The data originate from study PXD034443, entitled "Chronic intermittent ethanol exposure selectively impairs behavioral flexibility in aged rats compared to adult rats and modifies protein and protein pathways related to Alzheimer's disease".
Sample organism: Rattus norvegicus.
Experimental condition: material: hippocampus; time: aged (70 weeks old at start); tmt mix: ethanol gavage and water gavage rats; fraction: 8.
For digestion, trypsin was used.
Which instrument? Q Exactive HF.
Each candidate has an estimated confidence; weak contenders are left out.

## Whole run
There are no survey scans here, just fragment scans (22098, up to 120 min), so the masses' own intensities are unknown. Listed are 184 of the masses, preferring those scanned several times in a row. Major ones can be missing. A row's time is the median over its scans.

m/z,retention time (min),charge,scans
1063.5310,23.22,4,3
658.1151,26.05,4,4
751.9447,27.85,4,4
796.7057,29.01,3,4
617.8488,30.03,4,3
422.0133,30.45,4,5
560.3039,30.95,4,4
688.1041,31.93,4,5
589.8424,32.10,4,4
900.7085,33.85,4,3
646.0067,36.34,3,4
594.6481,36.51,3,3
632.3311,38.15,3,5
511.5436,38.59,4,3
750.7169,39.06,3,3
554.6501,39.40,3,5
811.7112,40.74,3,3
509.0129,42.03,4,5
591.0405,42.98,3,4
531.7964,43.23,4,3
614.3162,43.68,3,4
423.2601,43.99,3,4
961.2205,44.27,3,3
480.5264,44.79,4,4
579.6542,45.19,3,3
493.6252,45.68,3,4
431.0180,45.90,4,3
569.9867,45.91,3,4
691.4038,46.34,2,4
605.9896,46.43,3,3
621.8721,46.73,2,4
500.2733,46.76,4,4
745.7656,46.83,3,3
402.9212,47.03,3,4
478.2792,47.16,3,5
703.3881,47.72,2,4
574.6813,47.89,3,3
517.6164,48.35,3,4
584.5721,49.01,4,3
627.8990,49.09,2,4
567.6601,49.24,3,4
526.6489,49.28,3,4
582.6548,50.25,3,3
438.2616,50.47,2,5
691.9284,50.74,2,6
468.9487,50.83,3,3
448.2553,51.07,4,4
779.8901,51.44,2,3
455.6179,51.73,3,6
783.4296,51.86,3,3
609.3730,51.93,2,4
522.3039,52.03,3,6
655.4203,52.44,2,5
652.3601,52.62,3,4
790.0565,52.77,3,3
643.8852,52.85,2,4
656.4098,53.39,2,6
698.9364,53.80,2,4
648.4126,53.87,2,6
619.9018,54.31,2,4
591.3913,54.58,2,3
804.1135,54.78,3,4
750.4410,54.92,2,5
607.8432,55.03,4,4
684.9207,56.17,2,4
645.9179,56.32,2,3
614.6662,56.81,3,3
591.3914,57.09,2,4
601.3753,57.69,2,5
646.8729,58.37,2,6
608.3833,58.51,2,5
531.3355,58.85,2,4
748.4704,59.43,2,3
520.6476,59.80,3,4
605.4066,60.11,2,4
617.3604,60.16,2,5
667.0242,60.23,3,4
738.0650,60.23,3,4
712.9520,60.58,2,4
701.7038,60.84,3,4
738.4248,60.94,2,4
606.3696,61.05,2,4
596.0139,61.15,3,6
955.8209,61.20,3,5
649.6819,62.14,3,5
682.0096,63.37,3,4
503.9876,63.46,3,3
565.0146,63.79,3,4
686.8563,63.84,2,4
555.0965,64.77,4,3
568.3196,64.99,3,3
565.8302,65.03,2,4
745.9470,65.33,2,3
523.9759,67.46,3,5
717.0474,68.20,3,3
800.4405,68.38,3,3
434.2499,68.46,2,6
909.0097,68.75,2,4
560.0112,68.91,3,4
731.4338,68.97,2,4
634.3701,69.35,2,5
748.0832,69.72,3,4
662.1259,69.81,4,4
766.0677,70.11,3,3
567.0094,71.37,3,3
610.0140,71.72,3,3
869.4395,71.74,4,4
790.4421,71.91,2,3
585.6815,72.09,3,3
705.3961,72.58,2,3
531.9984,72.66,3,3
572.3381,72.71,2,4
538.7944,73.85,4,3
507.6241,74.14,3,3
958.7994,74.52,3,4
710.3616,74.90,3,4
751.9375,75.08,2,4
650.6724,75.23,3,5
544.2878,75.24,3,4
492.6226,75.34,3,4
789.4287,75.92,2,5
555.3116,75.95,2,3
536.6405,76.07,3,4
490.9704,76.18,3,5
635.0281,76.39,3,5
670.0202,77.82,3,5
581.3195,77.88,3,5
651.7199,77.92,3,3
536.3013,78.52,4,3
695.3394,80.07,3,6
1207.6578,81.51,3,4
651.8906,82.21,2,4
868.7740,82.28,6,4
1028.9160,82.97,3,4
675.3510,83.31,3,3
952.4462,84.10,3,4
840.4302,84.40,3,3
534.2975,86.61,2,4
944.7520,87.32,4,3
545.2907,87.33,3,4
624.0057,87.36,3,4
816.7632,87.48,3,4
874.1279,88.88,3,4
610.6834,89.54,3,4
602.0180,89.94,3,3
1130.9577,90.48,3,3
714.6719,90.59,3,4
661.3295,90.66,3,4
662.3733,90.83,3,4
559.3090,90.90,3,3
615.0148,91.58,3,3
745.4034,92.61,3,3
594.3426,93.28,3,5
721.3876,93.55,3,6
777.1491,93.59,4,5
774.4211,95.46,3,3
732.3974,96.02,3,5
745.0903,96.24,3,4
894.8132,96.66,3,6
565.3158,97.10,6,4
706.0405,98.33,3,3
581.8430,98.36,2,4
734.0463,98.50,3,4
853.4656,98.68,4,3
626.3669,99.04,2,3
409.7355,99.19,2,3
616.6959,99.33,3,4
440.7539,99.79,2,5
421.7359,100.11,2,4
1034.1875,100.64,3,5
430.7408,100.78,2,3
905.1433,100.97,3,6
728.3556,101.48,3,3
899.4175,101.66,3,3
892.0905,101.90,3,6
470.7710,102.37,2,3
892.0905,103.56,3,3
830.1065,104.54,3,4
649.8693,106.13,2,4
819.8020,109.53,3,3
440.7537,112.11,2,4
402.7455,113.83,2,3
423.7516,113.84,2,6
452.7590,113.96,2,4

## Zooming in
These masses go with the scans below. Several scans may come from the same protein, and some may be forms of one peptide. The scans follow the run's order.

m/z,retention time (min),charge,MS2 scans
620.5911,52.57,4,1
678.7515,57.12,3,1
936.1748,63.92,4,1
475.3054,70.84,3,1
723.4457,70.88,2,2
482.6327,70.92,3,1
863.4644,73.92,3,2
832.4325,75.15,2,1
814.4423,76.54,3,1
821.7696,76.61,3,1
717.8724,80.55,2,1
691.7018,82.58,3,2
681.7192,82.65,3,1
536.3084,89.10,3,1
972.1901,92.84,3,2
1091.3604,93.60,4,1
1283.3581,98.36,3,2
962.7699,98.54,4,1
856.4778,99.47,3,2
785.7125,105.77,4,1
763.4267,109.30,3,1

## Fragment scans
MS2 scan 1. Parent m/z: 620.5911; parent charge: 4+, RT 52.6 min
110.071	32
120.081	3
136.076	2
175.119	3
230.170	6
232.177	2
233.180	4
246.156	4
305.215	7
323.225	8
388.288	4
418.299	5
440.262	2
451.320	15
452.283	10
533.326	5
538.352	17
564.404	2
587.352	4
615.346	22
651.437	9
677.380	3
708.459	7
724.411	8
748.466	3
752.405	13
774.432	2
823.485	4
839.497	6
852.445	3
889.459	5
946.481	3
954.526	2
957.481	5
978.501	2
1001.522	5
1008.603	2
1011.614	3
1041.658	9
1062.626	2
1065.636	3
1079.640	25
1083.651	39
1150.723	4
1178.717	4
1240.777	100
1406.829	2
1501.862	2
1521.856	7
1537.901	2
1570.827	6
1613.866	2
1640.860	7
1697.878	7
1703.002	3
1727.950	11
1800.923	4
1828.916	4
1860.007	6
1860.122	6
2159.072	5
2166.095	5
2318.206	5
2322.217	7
Rank 1: [TMTpro]-FYHPEK[TMTpro]DDGMLSK[TMTpro] (almost certain, 98%)
Peak annotations: 110.071 is imm(H), 120.081 is imm(F), 136.076 is imm(Y), 305.215 is intact tag, 451.320 is y1, 452.283 is b1, 538.352 is y2, 587.352 is a2, 615.346 is b2, 651.437 is y3, 677.380 is int EK[TMTpro]D, 724.411 is a3, 752.405 is b3, 774.432 is int PEK[TMTpro]D, 839.497 is y5, 889.459 is int PEK[TMTpro]DD, 946.481 is int PEK[TMTpro]DDG, 954.526 is y6, 978.501 is b5, 1501.862 is y8, 1613.866 is y9-17, 1640.860 is b8, 1697.878 is b9, 1727.950 is y10, 1800.923 is a10, 1828.916 is b10

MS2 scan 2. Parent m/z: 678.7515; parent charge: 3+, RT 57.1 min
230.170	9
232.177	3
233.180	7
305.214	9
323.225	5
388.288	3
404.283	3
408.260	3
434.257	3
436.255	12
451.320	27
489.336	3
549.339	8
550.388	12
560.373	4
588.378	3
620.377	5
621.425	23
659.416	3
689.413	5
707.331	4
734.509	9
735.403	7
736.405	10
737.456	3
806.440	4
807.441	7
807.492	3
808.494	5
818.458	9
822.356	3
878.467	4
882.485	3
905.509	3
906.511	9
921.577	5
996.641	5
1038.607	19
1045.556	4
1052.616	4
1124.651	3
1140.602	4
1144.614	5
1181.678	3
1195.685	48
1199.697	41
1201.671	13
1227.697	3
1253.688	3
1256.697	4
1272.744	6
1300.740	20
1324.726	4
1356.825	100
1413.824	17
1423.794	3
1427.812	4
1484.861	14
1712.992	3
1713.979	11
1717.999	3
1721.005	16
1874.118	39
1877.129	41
Rank 1: [TMTpro]-EK[TMTpro]GDYVLAVK[TMTpro] (almost certain, 99%)
Peak annotations: 305.214 is intact tag, 434.257 is b1, 451.320 is y1, 550.388 is y2, 621.425 is y3, 734.509 is y4, 996.641 is y6, 1038.607 is b4, 1201.671 is b5, 1272.744 is a6, 1300.740 is b6, 1413.824 is b7, 1484.861 is b8

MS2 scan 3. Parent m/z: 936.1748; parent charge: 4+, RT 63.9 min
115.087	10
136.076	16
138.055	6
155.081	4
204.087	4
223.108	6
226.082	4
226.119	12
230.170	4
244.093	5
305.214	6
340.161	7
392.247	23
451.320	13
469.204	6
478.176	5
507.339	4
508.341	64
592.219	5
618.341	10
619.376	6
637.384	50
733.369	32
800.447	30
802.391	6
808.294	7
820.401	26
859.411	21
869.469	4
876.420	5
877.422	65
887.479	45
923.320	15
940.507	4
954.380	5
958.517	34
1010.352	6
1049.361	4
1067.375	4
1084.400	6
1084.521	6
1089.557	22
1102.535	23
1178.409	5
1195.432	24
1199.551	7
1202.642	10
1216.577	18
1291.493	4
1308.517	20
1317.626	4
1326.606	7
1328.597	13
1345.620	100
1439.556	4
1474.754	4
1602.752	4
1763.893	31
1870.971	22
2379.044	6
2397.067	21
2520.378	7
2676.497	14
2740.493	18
Rank 1: [TMTpro]-SPEDSGPQNEPGYC[Carbamidomethyl]NSEDSGQLMASYEGK[TMTpro] (almost certain, 99%)
Peak annotations: 136.076 is imm(Y), 155.081 is int GP, 226.082 is int NE-18, 226.119 is int PQ, 244.093 is int NE, 305.214 is intact tag, 340.161 is int PQN, 392.247 is b1, 451.320 is y1, 469.204 is int PQNE, 478.176 is int PGYC[Carbamidomethyl], 508.341 is y2, 592.219 is int PGYC[Carbamidomethyl]N, 618.341 is b3, 619.376 is y3-18, 637.384 is y3, 733.369 is b4, 800.447 is y4, 802.391 is b5-18, 820.401 is b5, 859.411 is b6-18, 869.469 is y5-18, 877.422 is b6, 887.479 is y5, 940.507 is y6-18, 958.517 is y6, 1084.521 is b8-18, 1089.557 is y7, 1102.535 is b8, 1199.551 is b9-17, 1202.642 is y8, 1216.577 is b9, 1317.626 is a10, 1328.597 is b10-17, 1345.620 is b10, 1474.754 is y11, 2379.044 is y19-18, 2397.067 is y19

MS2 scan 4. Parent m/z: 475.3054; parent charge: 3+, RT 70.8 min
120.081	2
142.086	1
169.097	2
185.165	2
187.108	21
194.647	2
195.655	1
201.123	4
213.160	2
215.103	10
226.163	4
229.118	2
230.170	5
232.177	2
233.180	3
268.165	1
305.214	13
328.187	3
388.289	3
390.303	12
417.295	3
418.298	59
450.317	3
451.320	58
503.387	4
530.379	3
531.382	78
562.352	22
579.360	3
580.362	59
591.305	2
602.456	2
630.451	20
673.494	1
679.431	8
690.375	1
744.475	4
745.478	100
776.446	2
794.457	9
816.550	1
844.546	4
Rank 1: [TMTpro]-ILVDVEK[TMTpro] (almost certain, 99%)
Peak annotations: 185.165 is int LV-28, 187.108 is int VD-28, 201.123 is int VE-28, 213.160 is int LV, 215.103 is int VD, 226.163 is y1^2+, 229.118 is int VE, 305.214 is intact tag, 328.187 is int LVD, 390.303 is a1, 418.298 is b1, 451.320 is y1, 503.387 is a2, 531.382 is b2, 562.352 is y2-18, 580.362 is y2, 602.456 is a3, 630.451 is b3, 679.431 is y3, 745.478 is b4, 776.446 is y4-18, 794.457 is y4, 816.550 is a5, 844.546 is b5

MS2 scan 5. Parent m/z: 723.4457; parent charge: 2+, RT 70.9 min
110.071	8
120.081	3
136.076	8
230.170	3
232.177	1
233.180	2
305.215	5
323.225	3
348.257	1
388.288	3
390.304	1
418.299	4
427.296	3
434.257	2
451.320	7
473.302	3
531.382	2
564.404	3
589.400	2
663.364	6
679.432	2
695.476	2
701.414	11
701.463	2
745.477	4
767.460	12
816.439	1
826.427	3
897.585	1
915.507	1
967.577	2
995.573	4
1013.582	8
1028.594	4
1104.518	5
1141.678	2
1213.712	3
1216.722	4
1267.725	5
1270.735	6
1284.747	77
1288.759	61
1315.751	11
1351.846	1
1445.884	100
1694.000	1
Rank 1: [TMTpro]-ILVDVEK[TMTpro] with a sodium ion in place of a proton (+21.982 Da) (unlocalised) (about even, 40%)
Peak annotations: 305.215 is intact tag, 390.304 is a1, 418.299 is b1, 451.320 is y1, 531.382 is b2, 679.432 is y3, 767.460 is b4, 816.439 is y4, 915.507 is y5, 967.577 is a6, 995.573 is b6, 1028.594 is y6, 1445.884 is prec

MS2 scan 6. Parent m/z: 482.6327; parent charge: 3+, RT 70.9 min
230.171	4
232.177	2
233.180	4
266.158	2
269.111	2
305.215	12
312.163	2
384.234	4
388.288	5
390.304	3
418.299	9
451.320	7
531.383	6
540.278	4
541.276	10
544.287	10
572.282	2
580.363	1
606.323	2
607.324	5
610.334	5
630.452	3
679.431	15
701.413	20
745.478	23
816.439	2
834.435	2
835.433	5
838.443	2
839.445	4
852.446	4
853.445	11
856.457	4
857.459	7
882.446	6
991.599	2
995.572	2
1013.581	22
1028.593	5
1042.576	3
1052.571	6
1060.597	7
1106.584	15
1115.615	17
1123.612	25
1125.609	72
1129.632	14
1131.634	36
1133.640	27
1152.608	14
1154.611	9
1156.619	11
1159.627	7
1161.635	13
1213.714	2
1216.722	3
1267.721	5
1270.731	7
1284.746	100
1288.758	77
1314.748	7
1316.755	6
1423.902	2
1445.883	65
Rank 1: [TMTpro]-ILVDVEK[TMTpro] + a sodium ion in place of a proton (+21.982 Da) (site open) (about even, 40%)
Peak annotations: 305.215 is intact tag, 390.304 is a1, 418.299 is b1, 451.320 is y1, 531.383 is b2, 580.363 is y2, 630.452 is b3, 679.431 is y3, 816.439 is y4, 995.572 is b6, 1028.593 is y6, 1445.883 is prec

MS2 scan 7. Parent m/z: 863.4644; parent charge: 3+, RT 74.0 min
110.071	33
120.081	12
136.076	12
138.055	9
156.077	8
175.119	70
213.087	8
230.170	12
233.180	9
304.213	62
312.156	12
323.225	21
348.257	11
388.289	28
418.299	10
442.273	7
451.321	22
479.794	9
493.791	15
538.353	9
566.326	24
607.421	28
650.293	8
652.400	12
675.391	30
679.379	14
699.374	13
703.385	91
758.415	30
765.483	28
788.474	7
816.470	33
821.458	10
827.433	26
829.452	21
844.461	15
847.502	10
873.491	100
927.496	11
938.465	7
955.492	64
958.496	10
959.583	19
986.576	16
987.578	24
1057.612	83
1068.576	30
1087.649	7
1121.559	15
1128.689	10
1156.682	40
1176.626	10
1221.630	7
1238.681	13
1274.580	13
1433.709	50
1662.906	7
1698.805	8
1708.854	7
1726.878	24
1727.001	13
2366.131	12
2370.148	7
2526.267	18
Rank 1: [TMTpro]-GFGHIGIAVPDVYEAC[Trioxidation]K[TMTpro]R (highly likely, 90%)
Peak annotations: 110.071 is imm(H), 120.081 is imm(F), 136.076 is imm(Y), 175.119 is y1, 213.087 is int PD, 304.213 is y2^2+, 312.156 is int VPD, 493.791 is b7^2+, 566.326 is b3, 607.421 is y2, 675.391 is a4, 703.385 is b4, 758.415 is y3, 788.474 is a5, 816.470 is b5, 829.452 is y4, 873.491 is b6, 958.496 is y5, 986.576 is b7, 1057.612 is b8, 1121.559 is y6, 1128.689 is a9, 1156.682 is b9

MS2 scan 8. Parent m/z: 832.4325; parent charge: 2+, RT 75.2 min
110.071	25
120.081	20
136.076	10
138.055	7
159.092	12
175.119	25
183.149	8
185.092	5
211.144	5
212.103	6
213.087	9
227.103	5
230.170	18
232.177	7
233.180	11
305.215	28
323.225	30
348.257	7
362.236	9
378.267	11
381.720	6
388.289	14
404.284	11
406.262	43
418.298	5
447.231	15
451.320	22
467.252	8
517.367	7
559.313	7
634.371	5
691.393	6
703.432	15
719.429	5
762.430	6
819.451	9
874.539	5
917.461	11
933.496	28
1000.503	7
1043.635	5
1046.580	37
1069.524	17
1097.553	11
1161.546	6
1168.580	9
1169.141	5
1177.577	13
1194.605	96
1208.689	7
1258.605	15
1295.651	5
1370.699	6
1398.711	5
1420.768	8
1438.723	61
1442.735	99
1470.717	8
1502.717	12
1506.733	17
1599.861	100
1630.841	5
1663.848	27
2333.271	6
Rank 1: [TMTpro]-TPPM[Oxidation]GWLAWER (highly likely, 90%)
Peak annotations: 159.092 is imm(W), 175.119 is y1, 305.215 is intact tag, 378.267 is a1, 406.262 is b1, 917.461 is y7, 1000.503 is y8-64, 1097.553 is y9-64, 1161.546 is y9, 1194.605 is y10-64, 1258.605 is y10, 1663.848 is prec

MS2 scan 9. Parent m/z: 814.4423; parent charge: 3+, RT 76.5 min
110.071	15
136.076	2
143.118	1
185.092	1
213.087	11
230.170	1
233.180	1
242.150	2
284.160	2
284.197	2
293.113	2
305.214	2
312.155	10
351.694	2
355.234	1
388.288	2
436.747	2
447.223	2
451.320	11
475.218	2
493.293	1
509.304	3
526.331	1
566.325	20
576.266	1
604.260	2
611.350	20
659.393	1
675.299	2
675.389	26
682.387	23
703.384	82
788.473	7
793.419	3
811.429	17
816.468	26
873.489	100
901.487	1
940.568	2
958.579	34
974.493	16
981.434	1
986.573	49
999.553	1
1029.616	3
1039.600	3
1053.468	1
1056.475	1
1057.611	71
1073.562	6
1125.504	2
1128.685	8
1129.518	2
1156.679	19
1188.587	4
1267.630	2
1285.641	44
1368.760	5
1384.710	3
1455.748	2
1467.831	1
Compared with scan 7, this peptide measures about 147.07 Da lighter. Shared peaks include that scan's b3, b4, b5, b6, b7, b8 and b9. Shifted by that mass: that scan's y3 to 611.350 (y2 here), y4 to 682.387 (y3 here), y5 to 811.429 (y4 here), y6 to 974.493 (y5 here).
Rank 1: [TMTpro]-GFGHIGIAVPDVYEAC[Carbamidomethyl]K[TMTpro] (almost certain, 99%)
Peak annotations: 110.071 is imm(H), 136.076 is imm(Y), 185.092 is int PD-28, 213.087 is int PD, 242.150 is int GIA, 284.197 is int IGI, 293.113 is int YE, 305.214 is intact tag, 312.155 is int VPD, 355.234 is int IGIA, 451.320 is y1, 475.218 is int PDVY, 509.304 is b2, 566.325 is b3, 604.260 is int PDVYE, 611.350 is y2, 675.299 is int PDVYEA, 675.389 is a4, 682.387 is y3, 703.384 is b4, 788.473 is a5, 793.419 is y4-18, 811.429 is y4, 816.468 is b5, 873.489 is b6, 958.579 is a7, 974.493 is y5, 986.573 is b7, 1029.616 is a8, 1039.600 is b8-18, 1057.611 is b8, 1073.562 is y6, 1128.685 is a9, 1156.679 is b9, 1188.587 is y7, 1267.630 is y8-18, 1285.641 is y8, 1368.760 is b11, 1384.710 is y9, 1455.748 is y10, 1467.831 is b12

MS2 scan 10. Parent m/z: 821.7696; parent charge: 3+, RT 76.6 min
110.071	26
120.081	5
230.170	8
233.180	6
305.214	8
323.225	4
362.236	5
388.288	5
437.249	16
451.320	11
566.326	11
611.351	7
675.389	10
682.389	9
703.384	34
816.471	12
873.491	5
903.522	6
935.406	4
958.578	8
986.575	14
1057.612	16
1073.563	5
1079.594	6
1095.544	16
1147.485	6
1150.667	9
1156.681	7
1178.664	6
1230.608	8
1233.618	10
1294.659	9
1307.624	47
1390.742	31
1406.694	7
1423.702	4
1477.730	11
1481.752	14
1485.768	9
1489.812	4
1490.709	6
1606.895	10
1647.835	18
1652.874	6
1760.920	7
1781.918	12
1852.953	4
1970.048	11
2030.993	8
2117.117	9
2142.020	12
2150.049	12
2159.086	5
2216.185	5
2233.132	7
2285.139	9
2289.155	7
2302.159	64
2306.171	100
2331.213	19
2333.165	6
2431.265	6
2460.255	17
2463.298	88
Relative to scan 9, this peptide measures about 21.98 Da heavier. The peaks in common include scan 9's b6, b7, b8, b9, y1, y2, y3 and y6. Shifted by that mass: scan 9's b11 to 1390.742, b12 to 1489.812, y8 to 1307.624, y9 to 1406.694, y10 to 1477.730.
Rank 1: [TMTpro]-GFGHIGIAVPDVYEAC[Carbamidomethyl]K[TMTpro] with a sodium ion in place of a proton (+21.982 Da) (unlocalised) (highly likely, 90%)
Peak annotations: 110.071 is imm(H), 120.081 is imm(F), 305.214 is intact tag, 362.236 is b1, 437.249 is b6^2+, 451.320 is y1, 566.326 is b3, 611.351 is y2, 675.389 is a4, 682.389 is y3, 703.384 is b4, 816.471 is b5, 873.491 is b6, 958.578 is a7, 986.575 is b7, 1057.612 is b8, 1073.563 is y6, 1156.681 is b9, 1307.624 is y8, 1390.742 is b11, 1406.694 is y9, 1477.730 is y10, 1489.812 is b12, 1647.835 is y12, 1652.874 is b13, 1760.920 is y13, 1781.918 is b14, 1852.953 is b15, 2463.298 is prec

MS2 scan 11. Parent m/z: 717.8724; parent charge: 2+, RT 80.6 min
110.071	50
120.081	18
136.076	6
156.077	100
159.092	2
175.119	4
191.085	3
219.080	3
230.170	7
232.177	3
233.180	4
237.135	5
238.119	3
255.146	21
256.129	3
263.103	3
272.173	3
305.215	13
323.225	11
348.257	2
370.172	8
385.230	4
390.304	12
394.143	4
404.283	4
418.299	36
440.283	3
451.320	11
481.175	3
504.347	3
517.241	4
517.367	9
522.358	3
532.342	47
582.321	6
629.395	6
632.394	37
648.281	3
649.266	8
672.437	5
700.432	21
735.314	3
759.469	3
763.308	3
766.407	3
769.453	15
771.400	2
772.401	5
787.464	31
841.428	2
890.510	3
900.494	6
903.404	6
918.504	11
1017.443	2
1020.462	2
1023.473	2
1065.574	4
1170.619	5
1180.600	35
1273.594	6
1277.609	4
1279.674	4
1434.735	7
Rank 1: [TMTpro]-INPASMFDVH (almost certain, 99%)
Peak annotations: 110.071 is imm(H), 120.081 is imm(F), 156.077 is y1, 191.085 is int SM-28, 219.080 is int SM, 237.135 is y2-18, 238.119 is int PAS-18, 255.146 is y2, 256.129 is int PAS, 263.103 is int FD, 305.215 is intact tag, 370.172 is y3, 390.304 is a1, 394.143 is int MFD, 418.299 is b1, 481.175 is int SMFD, 504.347 is a2, 517.241 is y4, 532.342 is b2, 629.395 is b3, 648.281 is y5, 649.266 is int PASMFD, 672.437 is a4, 700.432 is b4, 735.314 is y6, 759.469 is a5, 769.453 is b5-18, 787.464 is b5, 890.510 is a6, 900.494 is b6-18, 903.404 is y8, 918.504 is b6, 1017.443 is y9, 1065.574 is b7, 1180.600 is b8, 1279.674 is b9, 1434.735 is prec

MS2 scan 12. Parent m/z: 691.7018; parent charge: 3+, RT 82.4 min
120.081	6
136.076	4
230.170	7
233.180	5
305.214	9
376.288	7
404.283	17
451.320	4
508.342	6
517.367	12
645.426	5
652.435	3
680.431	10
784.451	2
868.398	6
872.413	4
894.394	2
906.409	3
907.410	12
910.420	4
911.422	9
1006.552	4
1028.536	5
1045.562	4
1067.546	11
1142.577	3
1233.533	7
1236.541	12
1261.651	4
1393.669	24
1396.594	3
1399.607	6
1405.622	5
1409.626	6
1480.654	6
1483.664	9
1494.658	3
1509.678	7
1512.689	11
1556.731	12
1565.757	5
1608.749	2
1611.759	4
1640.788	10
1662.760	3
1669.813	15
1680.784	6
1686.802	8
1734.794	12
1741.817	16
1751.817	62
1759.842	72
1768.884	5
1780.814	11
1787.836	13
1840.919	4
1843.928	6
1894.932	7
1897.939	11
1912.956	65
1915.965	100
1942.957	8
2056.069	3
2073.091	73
Rank 1: [TMTpro]-VLYPNDNFFEGK[TMTpro] and a sodium ion in place of a proton (+21.982 Da), position not fixed by the fragments (highly likely, 90%)
Peak annotations: 120.081 is imm(F), 136.076 is imm(Y), 305.214 is intact tag, 376.288 is a1, 404.283 is b1, 451.320 is y1, 508.342 is y2, 517.367 is b2, 652.435 is a3, 680.431 is b3, 784.451 is y4, 1028.536 is b6, 1045.562 is y6, 1142.577 is b7, 1393.669 is y9, 1556.731 is y10, 1565.757 is b10, 1669.813 is y11, 2073.091 is prec

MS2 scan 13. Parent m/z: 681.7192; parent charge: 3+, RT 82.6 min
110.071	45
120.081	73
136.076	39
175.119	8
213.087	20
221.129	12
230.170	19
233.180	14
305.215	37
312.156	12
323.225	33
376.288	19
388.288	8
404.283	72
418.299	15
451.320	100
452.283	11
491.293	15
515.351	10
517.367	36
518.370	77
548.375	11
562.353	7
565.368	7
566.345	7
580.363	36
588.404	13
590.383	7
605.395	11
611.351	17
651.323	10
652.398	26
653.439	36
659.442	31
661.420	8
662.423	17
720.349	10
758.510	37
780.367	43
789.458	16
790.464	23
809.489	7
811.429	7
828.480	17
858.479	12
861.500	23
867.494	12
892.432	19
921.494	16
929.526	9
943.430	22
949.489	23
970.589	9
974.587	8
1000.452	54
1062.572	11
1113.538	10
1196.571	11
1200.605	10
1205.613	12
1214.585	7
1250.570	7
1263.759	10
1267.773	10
Against scan 9, this peptide measures about 398.17 Da lighter. Shared peaks include that scan's y1, y2 and y4. Moved by the same mass: that scan's b5 to 418.299 (b1 here), b7 to 588.404 (b3 here), b8 to 659.442 (b4 here), b9 to 758.510 (b5 here), b11 to 970.589 (b7 here).
Rank 1: [TMTpro]-IGIAVPDVYEAC[Carbamidomethyl]K[TMTpro] (almost certain, 99%)
Peak annotations: 136.076 is imm(Y), 305.215 is intact tag, 418.299 is b1, 451.320 is y1, 588.404 is b3, 611.351 is y2, 659.442 is b4, 758.510 is b5, 811.429 is y4, 970.589 is b7

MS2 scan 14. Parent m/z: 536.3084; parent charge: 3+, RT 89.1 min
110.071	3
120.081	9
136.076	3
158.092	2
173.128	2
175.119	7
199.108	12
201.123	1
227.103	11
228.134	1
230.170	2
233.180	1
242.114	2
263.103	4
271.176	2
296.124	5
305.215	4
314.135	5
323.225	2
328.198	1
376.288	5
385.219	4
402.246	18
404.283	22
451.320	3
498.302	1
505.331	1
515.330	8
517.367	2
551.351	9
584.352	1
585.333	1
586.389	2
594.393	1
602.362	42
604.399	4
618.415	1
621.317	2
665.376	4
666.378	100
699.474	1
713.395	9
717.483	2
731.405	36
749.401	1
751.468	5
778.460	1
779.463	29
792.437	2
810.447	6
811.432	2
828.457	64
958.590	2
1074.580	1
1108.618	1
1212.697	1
Rank 1: [TMTpro]-VFDLPESLGGIR (almost certain, 99%)
Peak annotations: 120.081 is imm(F), 158.092 is y1-17, 173.128 is int SL-28, 175.119 is y1, 199.108 is int PE-28, 201.123 is int SL, 227.103 is int PE, 228.134 is int LGG, 263.103 is int FD, 271.176 is y2-17, 296.124 is int PES-18, 305.215 is intact tag, 314.135 is int PES, 328.198 is y3-17, 376.288 is a1, 385.219 is y4-17, 402.246 is y4, 404.283 is b1, 498.302 is y5-17, 515.330 is y5, 551.351 is b2, 584.352 is y6-18, 585.333 is y6-17, 602.362 is y6, 666.378 is b3, 713.395 is y7-18, 731.405 is y7, 751.468 is a4, 779.463 is b4, 810.447 is y8-18, 811.432 is y8-17, 828.457 is y8, 1074.580 is b7-18

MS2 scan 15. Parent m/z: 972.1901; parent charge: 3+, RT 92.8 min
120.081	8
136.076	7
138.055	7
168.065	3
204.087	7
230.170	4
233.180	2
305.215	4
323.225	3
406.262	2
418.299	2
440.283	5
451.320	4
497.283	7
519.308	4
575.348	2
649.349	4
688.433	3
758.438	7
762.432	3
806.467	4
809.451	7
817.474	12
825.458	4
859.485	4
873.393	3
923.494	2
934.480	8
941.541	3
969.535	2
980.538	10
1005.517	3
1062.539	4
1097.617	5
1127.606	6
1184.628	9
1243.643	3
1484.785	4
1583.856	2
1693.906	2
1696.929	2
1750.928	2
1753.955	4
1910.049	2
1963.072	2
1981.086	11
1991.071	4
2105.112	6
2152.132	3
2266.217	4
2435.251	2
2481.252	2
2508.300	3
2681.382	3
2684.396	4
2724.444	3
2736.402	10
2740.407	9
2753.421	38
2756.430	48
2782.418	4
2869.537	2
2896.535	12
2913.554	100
Rank 1: no reliable match

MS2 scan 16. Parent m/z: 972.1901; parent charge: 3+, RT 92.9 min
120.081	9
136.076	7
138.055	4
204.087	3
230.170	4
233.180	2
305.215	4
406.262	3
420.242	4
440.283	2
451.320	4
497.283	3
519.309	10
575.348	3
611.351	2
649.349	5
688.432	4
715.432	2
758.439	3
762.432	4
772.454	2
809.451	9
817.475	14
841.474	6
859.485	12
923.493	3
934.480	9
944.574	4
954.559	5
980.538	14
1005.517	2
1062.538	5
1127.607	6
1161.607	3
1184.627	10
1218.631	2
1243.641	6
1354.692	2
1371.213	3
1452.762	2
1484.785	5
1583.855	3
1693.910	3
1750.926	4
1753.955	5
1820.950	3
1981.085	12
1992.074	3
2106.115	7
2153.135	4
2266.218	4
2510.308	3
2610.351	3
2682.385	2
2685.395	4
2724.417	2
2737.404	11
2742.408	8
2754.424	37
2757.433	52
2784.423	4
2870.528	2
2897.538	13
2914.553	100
Rank 1: no confident match

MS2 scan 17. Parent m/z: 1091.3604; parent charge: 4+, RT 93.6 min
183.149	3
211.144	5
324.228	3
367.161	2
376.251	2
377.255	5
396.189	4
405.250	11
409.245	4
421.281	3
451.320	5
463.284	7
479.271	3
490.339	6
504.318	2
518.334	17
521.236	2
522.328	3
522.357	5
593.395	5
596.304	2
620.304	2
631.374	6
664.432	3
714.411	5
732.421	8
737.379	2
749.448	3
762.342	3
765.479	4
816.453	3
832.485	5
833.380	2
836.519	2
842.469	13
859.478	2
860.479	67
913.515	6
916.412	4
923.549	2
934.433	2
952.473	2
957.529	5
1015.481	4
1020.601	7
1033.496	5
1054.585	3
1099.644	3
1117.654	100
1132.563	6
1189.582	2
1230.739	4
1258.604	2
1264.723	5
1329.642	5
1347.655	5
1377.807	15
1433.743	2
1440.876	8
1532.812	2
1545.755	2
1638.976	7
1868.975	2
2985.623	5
Rank 1: [TMTpro]-ASPATQPPPLLPPSNPGPDATVVGSAPTPLLPPSATAAAK[TMTpro] (almost certain, 99%)
Peak annotations: 183.149 is int PL-28, 211.144 is int PL, 324.228 is int PLL, 367.161 is int PGPD, 376.251 is b1, 396.189 is int PPSN, 405.250 is int PPPL, 409.245 is int PTPL, 421.281 is int PPLL, 451.320 is y1, 463.284 is b2, 518.334 is int PPPLL, 522.328 is int PTPLL, 522.357 is y2, 593.395 is y3, 631.374 is b4, 664.432 is y4, 714.411 is b5-18, 732.421 is b5, 765.479 is y5, 832.485 is a6, 836.519 is y6, 842.469 is b6-18, 860.479 is b6, 923.549 is y7, 957.529 is b7, 1020.601 is y8, 1054.585 is b8, 1099.644 is y9-18, 1117.654 is y9, 1230.739 is y10, 1264.723 is b10, 1377.807 is b11, 1440.876 is y12, 1638.976 is y14, 2985.623 is y29

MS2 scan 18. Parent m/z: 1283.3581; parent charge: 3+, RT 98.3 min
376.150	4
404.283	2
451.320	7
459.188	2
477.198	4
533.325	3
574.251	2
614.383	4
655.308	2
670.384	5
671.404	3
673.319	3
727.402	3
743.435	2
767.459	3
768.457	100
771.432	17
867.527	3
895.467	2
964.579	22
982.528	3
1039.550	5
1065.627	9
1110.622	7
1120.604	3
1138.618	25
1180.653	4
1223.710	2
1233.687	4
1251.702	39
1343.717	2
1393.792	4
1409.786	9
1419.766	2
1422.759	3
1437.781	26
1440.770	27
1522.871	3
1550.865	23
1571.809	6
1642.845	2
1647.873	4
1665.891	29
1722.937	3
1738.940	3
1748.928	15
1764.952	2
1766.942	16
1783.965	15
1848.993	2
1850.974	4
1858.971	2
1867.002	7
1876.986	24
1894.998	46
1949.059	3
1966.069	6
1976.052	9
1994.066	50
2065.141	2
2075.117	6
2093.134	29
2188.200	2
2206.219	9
Rank 1: [TMTpro]-VEHTPNGVLWLDTQVVLAMPYDTPVPGYK[TMTpro] (almost certain, 99%)
Peak annotations: 376.150 is int PYD, 404.283 is b1, 451.320 is y1, 477.198 is int PYDT, 533.325 is b2, 574.251 is int PYDTP, 614.383 is y2, 670.384 is b3, 671.404 is y3, 673.319 is int PYDTPV, 743.435 is a4, 768.457 is y4, 771.432 is b4, 867.527 is y5, 964.579 is y6, 982.528 is b6, 1039.550 is b7, 1065.627 is y7, 1110.622 is a8, 1120.604 is b8-18, 1138.618 is b8, 1180.653 is y8, 1223.710 is a9, 1233.687 is b9-18, 1251.702 is b9, 1343.717 is y9, 1409.786 is a10, 1419.766 is b10-18, 1422.759 is y10-18, 1437.781 is b10, 1440.770 is y10, 1522.871 is a11, 1550.865 is b11, 1571.809 is y11, 1642.845 is y12, 1647.873 is b12-18, 1665.891 is b12, 1738.940 is a13, 1748.928 is b13-18, 1766.942 is b13, 1867.002 is a14, 1876.986 is b14-18, 1894.998 is b14, 1966.069 is a15, 1976.052 is b15-18, 1994.066 is b15, 2065.141 is a16, 2075.117 is b16-18, 2093.134 is b16, 2188.200 is b17-18, 2206.219 is b17

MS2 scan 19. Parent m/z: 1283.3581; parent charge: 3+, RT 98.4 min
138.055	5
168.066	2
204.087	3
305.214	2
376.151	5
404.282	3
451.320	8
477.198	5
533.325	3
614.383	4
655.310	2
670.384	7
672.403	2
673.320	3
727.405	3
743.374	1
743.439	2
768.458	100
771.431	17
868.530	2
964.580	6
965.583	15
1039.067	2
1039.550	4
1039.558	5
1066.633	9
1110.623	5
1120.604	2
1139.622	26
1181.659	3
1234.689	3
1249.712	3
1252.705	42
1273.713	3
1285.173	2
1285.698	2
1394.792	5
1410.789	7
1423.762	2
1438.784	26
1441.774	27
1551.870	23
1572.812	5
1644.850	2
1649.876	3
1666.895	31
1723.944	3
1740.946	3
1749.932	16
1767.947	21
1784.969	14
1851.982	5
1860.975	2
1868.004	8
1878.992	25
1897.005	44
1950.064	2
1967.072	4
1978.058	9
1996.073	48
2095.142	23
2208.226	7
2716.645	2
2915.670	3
Same precursor as scan 18 and at about the same time. Shared peaks include scan 18's b2, b3, b4, b7, y1, y2, y4 and y6.
Rank 1: [TMTpro]-VEHTPNGVLWLDTQVVLAMPYDTPVPGYK[TMTpro] (highly likely, 90%)
Peak annotations: 305.214 is intact tag, 376.151 is int PYD, 404.282 is b1, 451.320 is y1, 477.198 is int PYDT, 533.325 is b2, 614.383 is y2, 670.384 is b3, 673.320 is int PYDTPV, 743.439 is a4, 768.458 is y4, 771.431 is b4, 964.580 is y6, 1039.550 is b7, 1120.604 is b8-18, 1649.876 is y27-17^2+

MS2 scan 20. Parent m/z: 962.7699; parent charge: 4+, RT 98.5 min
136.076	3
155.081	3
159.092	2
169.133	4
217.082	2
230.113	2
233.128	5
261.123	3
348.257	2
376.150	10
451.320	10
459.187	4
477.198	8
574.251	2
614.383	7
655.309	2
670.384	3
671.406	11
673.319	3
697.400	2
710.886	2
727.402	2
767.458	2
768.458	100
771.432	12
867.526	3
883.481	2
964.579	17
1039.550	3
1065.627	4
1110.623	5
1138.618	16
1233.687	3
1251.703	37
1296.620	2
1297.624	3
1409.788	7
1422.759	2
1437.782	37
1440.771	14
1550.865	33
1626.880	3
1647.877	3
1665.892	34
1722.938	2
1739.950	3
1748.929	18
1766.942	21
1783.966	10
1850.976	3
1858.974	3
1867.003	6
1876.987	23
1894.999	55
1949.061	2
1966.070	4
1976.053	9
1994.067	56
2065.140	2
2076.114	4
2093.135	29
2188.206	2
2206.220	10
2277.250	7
Same neutral mass as scan 18, in a different charge state and at about the same time. Shared peaks include scan 18's y1, y2, y3, y4, y5, y6, y7 and y10.
Rank 1: [TMTpro]-VEHTPNGVLWLDTQVVLAMPYDTPVPGYK[TMTpro] (almost certain, 99%)
Peak annotations: 136.076 is imm(Y), 155.081 is int PG, 159.092 is imm(W), 217.082 is int DT, 230.113 is int TQ, 233.128 is int PY-28, 261.123 is int PY, 376.150 is int PYD, 451.320 is y1, 477.198 is int PYDT, 574.251 is int PYDTP, 614.383 is y2, 670.384 is b3, 671.406 is y3, 673.319 is int PYDTPV, 710.886 is b10-17^2+, 768.458 is y4, 771.432 is b4, 867.526 is y5, 964.579 is y6, 1039.550 is b7, 1065.627 is y7, 1110.623 is a8, 1138.618 is b8, 1233.687 is b9-18, 1251.703 is b9, 1409.788 is a10, 1422.759 is y10-18, 1437.782 is b10, 1440.771 is y10, 1550.865 is b11, 1647.877 is b12-18, 1665.892 is b12, 1748.929 is b13-18, 1766.942 is b13, 1867.003 is a14, 1876.987 is b14-18, 1894.999 is b14, 1966.070 is a15, 1976.053 is b15-18, 1994.067 is b15, 2065.140 is a16, 2076.114 is b16-17, 2093.135 is b16, 2188.206 is b17-18, 2206.220 is b17, 2277.250 is b18

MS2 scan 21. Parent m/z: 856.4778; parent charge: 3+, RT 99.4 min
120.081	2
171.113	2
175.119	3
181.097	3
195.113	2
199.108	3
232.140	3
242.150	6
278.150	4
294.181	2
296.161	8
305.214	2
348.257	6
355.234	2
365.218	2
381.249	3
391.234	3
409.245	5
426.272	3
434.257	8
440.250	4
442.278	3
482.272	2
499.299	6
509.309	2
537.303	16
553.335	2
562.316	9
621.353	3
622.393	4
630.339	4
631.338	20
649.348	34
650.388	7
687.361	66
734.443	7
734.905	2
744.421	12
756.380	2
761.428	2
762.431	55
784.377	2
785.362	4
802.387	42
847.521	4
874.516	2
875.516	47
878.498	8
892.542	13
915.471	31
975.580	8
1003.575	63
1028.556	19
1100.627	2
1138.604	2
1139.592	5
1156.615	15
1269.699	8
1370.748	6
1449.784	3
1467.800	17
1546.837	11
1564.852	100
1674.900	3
Rank 1: [TMTpro]-EQSLLQPPTLQLLN[Deamidated]GMGPLGR (almost certain, 99%)
Peak annotations: 171.113 is int LG, 175.119 is y1, 181.097 is int PT-18, 195.113 is int PP, 199.108 is int PT, 232.140 is y2, 242.150 is int LQ, 278.150 is int PPT-18, 296.161 is int PPT, 305.214 is intact tag, 355.234 is int LLQ, 409.245 is int PPTL, 434.257 is b1, 440.250 is int PTLQ, 442.278 is y4, 482.272 is y5-17, 499.299 is y5, 537.303 is int PPTLQ, 553.335 is int PTLQL, 562.316 is b2, 621.353 is a3, 630.339 is y6, 631.338 is b3-18, 649.348 is b3, 650.388 is int PPTLQL, 687.361 is y7, 744.421 is b4-18, 762.431 is b4, 785.362 is y8-17, 802.387 is y8, 847.521 is a5, 875.516 is b5, 915.471 is y9, 975.580 is a6, 1003.575 is b6, 1028.556 is y10, 1100.627 is b7, 1139.592 is y11-17, 1156.615 is y11, 1269.699 is y12, 1370.748 is y13, 1449.784 is y14-18, 1467.800 is y14, 1546.837 is y15-18, 1564.852 is y15, 1674.900 is y16-18

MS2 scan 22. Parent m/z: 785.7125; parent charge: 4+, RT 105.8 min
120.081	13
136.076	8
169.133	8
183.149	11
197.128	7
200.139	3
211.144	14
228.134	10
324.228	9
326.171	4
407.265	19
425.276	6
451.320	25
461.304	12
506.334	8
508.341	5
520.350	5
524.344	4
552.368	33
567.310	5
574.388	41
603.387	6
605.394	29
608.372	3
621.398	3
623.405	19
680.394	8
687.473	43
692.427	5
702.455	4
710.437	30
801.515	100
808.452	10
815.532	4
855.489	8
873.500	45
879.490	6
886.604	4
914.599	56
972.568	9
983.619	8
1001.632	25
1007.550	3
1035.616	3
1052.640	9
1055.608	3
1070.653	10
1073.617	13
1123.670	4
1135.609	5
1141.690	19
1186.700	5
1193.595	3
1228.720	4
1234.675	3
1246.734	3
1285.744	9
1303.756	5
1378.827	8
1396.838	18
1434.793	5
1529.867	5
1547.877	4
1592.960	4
Rank 1: [TMTpro]-GVILNISSASGMLPVPLLTVYSATK[TMTpro] (almost certain, 99%)
Peak annotations: 136.076 is imm(Y), 169.133 is int PV-28, 183.149 is int LP-28, 197.128 is int PV, 200.139 is int LN-28, 211.144 is int LP, 228.134 is int LN, 324.228 is int PLL, 407.265 is int LPVP, 425.276 is int PLLT, 451.320 is y1, 461.304 is b2, 520.350 is int PVPLL, 524.344 is int PLLTV, 552.368 is y2, 574.388 is b3, 605.394 is y3-18, 621.398 is int PVPLLT, 623.405 is y3, 687.473 is b4, 692.427 is y4-18, 710.437 is y4, 801.515 is b5, 855.489 is y5-18, 873.500 is y5, 886.604 is a6, 914.599 is b6, 972.568 is y6, 983.619 is b7-18, 1001.632 is b7, 1055.608 is y7-18, 1070.653 is b8-18, 1073.617 is y7, 1141.690 is b9-18, 1186.700 is y8, 1228.720 is b10-18, 1246.734 is b10, 1285.744 is b11-18, 1303.756 is b11, 1378.827 is y10-18, 1396.838 is y10, 1434.793 is b12, 1529.867 is b13-18, 1547.877 is b13, 1592.960 is y12

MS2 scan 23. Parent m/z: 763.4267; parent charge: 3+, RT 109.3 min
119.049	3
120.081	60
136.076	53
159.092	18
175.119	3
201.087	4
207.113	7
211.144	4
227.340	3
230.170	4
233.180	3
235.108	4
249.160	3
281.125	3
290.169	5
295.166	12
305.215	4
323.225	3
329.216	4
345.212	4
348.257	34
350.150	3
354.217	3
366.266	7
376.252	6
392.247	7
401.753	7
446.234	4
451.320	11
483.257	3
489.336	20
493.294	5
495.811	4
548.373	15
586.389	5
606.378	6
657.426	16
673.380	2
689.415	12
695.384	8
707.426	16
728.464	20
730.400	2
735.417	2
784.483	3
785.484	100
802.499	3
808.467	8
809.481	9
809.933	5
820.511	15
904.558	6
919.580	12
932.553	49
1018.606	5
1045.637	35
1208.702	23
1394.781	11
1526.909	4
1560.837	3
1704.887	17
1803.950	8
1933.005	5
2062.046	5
Rank 1: [TMTpro]-ALPAAGFLYWVGASTIAYL (almost certain, 99%)
Peak annotations: 120.081 is imm(F), 136.076 is imm(Y), 159.092 is imm(W), 207.113 is int AY-28, 211.144 is int LP, 235.108 is int AY, 295.166 is y2, 305.215 is intact tag, 348.257 is a1, 350.150 is int YW, 376.252 is b1, 489.336 is b2, 586.389 is b3, 657.426 is b4, 728.464 is b5, 785.484 is b6, 904.558 is a7, 932.553 is b7, 1045.637 is b8, 1208.702 is b9, 1394.781 is b10

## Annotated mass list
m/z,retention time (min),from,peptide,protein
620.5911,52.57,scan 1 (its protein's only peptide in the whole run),[TMTpro]-FYHPEK[TMTpro]DDGMLSK[TMTpro],C3 (rests on one peptide)
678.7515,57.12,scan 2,[TMTpro]-EK[TMTpro]GDYVLAVK[TMTpro],Flnb
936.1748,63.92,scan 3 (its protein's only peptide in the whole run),[TMTpro]-SPEDSGPQNEPGYC[Carbamidomethyl]NSEDSGQLMASYEGK[TMTpro],Gba2 (rests on one peptide)
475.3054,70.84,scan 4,[TMTpro]-ILVDVEK[TMTpro],Pygb
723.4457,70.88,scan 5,"[TMTpro]-ILVDVEK[TMTpro] and a sodium ion in place of a proton (+21.982 Da), position not fixed by the fragments (only a guess)","Pygb, if the peptide is right"
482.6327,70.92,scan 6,[TMTpro]-ILVDVEK[TMTpro] with a sodium ion in place of a proton (+21.982 Da) (unlocalised) (only a guess),"Pygb, if the peptide is right"
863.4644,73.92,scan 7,[TMTpro]-GFGHIGIAVPDVYEAC[Trioxidation]K[TMTpro]R,Glo1
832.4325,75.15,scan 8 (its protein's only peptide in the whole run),[TMTpro]-TPPM[Oxidation]GWLAWER,Naga (rests on one peptide)
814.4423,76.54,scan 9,[TMTpro]-GFGHIGIAVPDVYEAC[Carbamidomethyl]K[TMTpro],Glo1
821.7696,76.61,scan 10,"[TMTpro]-GFGHIGIAVPDVYEAC[Carbamidomethyl]K[TMTpro] plus a sodium ion in place of a proton (+21.982 Da), site not determined",Glo1
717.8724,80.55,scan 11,[TMTpro]-INPASMFDVH,a variant or close relative of Pygb
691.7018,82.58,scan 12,"[TMTpro]-VLYPNDNFFEGK[TMTpro] plus a sodium ion in place of a proton (+21.982 Da), site not determined",Pygb (or a close relative)
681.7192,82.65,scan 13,[TMTpro]-IGIAVPDVYEAC[Carbamidomethyl]K[TMTpro],Glo1
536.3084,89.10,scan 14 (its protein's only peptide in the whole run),[TMTpro]-VFDLPESLGGIR,Klhl9 (rests on one peptide)
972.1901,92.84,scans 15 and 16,unassigned,-
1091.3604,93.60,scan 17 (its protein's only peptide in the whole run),[TMTpro]-ASPATQPPPLLPPSNPGPDATVVGSAPTPLLPPSATAAAK[TMTpro],Khdrbs1 (rests on one peptide)
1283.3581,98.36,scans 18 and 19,[TMTpro]-VEHTPNGVLWLDTQVVLAMPYDTPVPGYK[TMTpro],Pygb
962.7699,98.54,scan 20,[TMTpro]-VEHTPNGVLWLDTQVVLAMPYDTPVPGYK[TMTpro],Pygb
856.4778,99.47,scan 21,[TMTpro]-EQSLLQPPTLQLLN[Deamidated]GMGPLGR,Sik3
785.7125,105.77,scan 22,[TMTpro]-GVILNISSASGMLPVPLLTVYSATK[TMTpro],Hsd17b12
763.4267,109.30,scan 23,[TMTpro]-ALPAAGFLYWVGASTIAYL,Hsd17b12

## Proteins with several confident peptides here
- Scans 4, 11, 12, 18, 19 and 20: 4 peptides of Glycogen phosphorylase, brain form (Pygb, P53534) or of its close relatives. Scans 5 and 6 may belong here too.
- Scans 7, 9, 10 and 13: 3 peptides of Lactoylglutathione lyase (Glo1, Q6P7Q4). These scans cover residues 124-141 of its 184 residues.
- Scans 22 and 23: 2 peptides of Very-long-chain 3-oxoacyl-CoA reductase (Hsd17b12, Q6P7R8). These scans cover residues 4-22 and 182-206 of its 312 residues.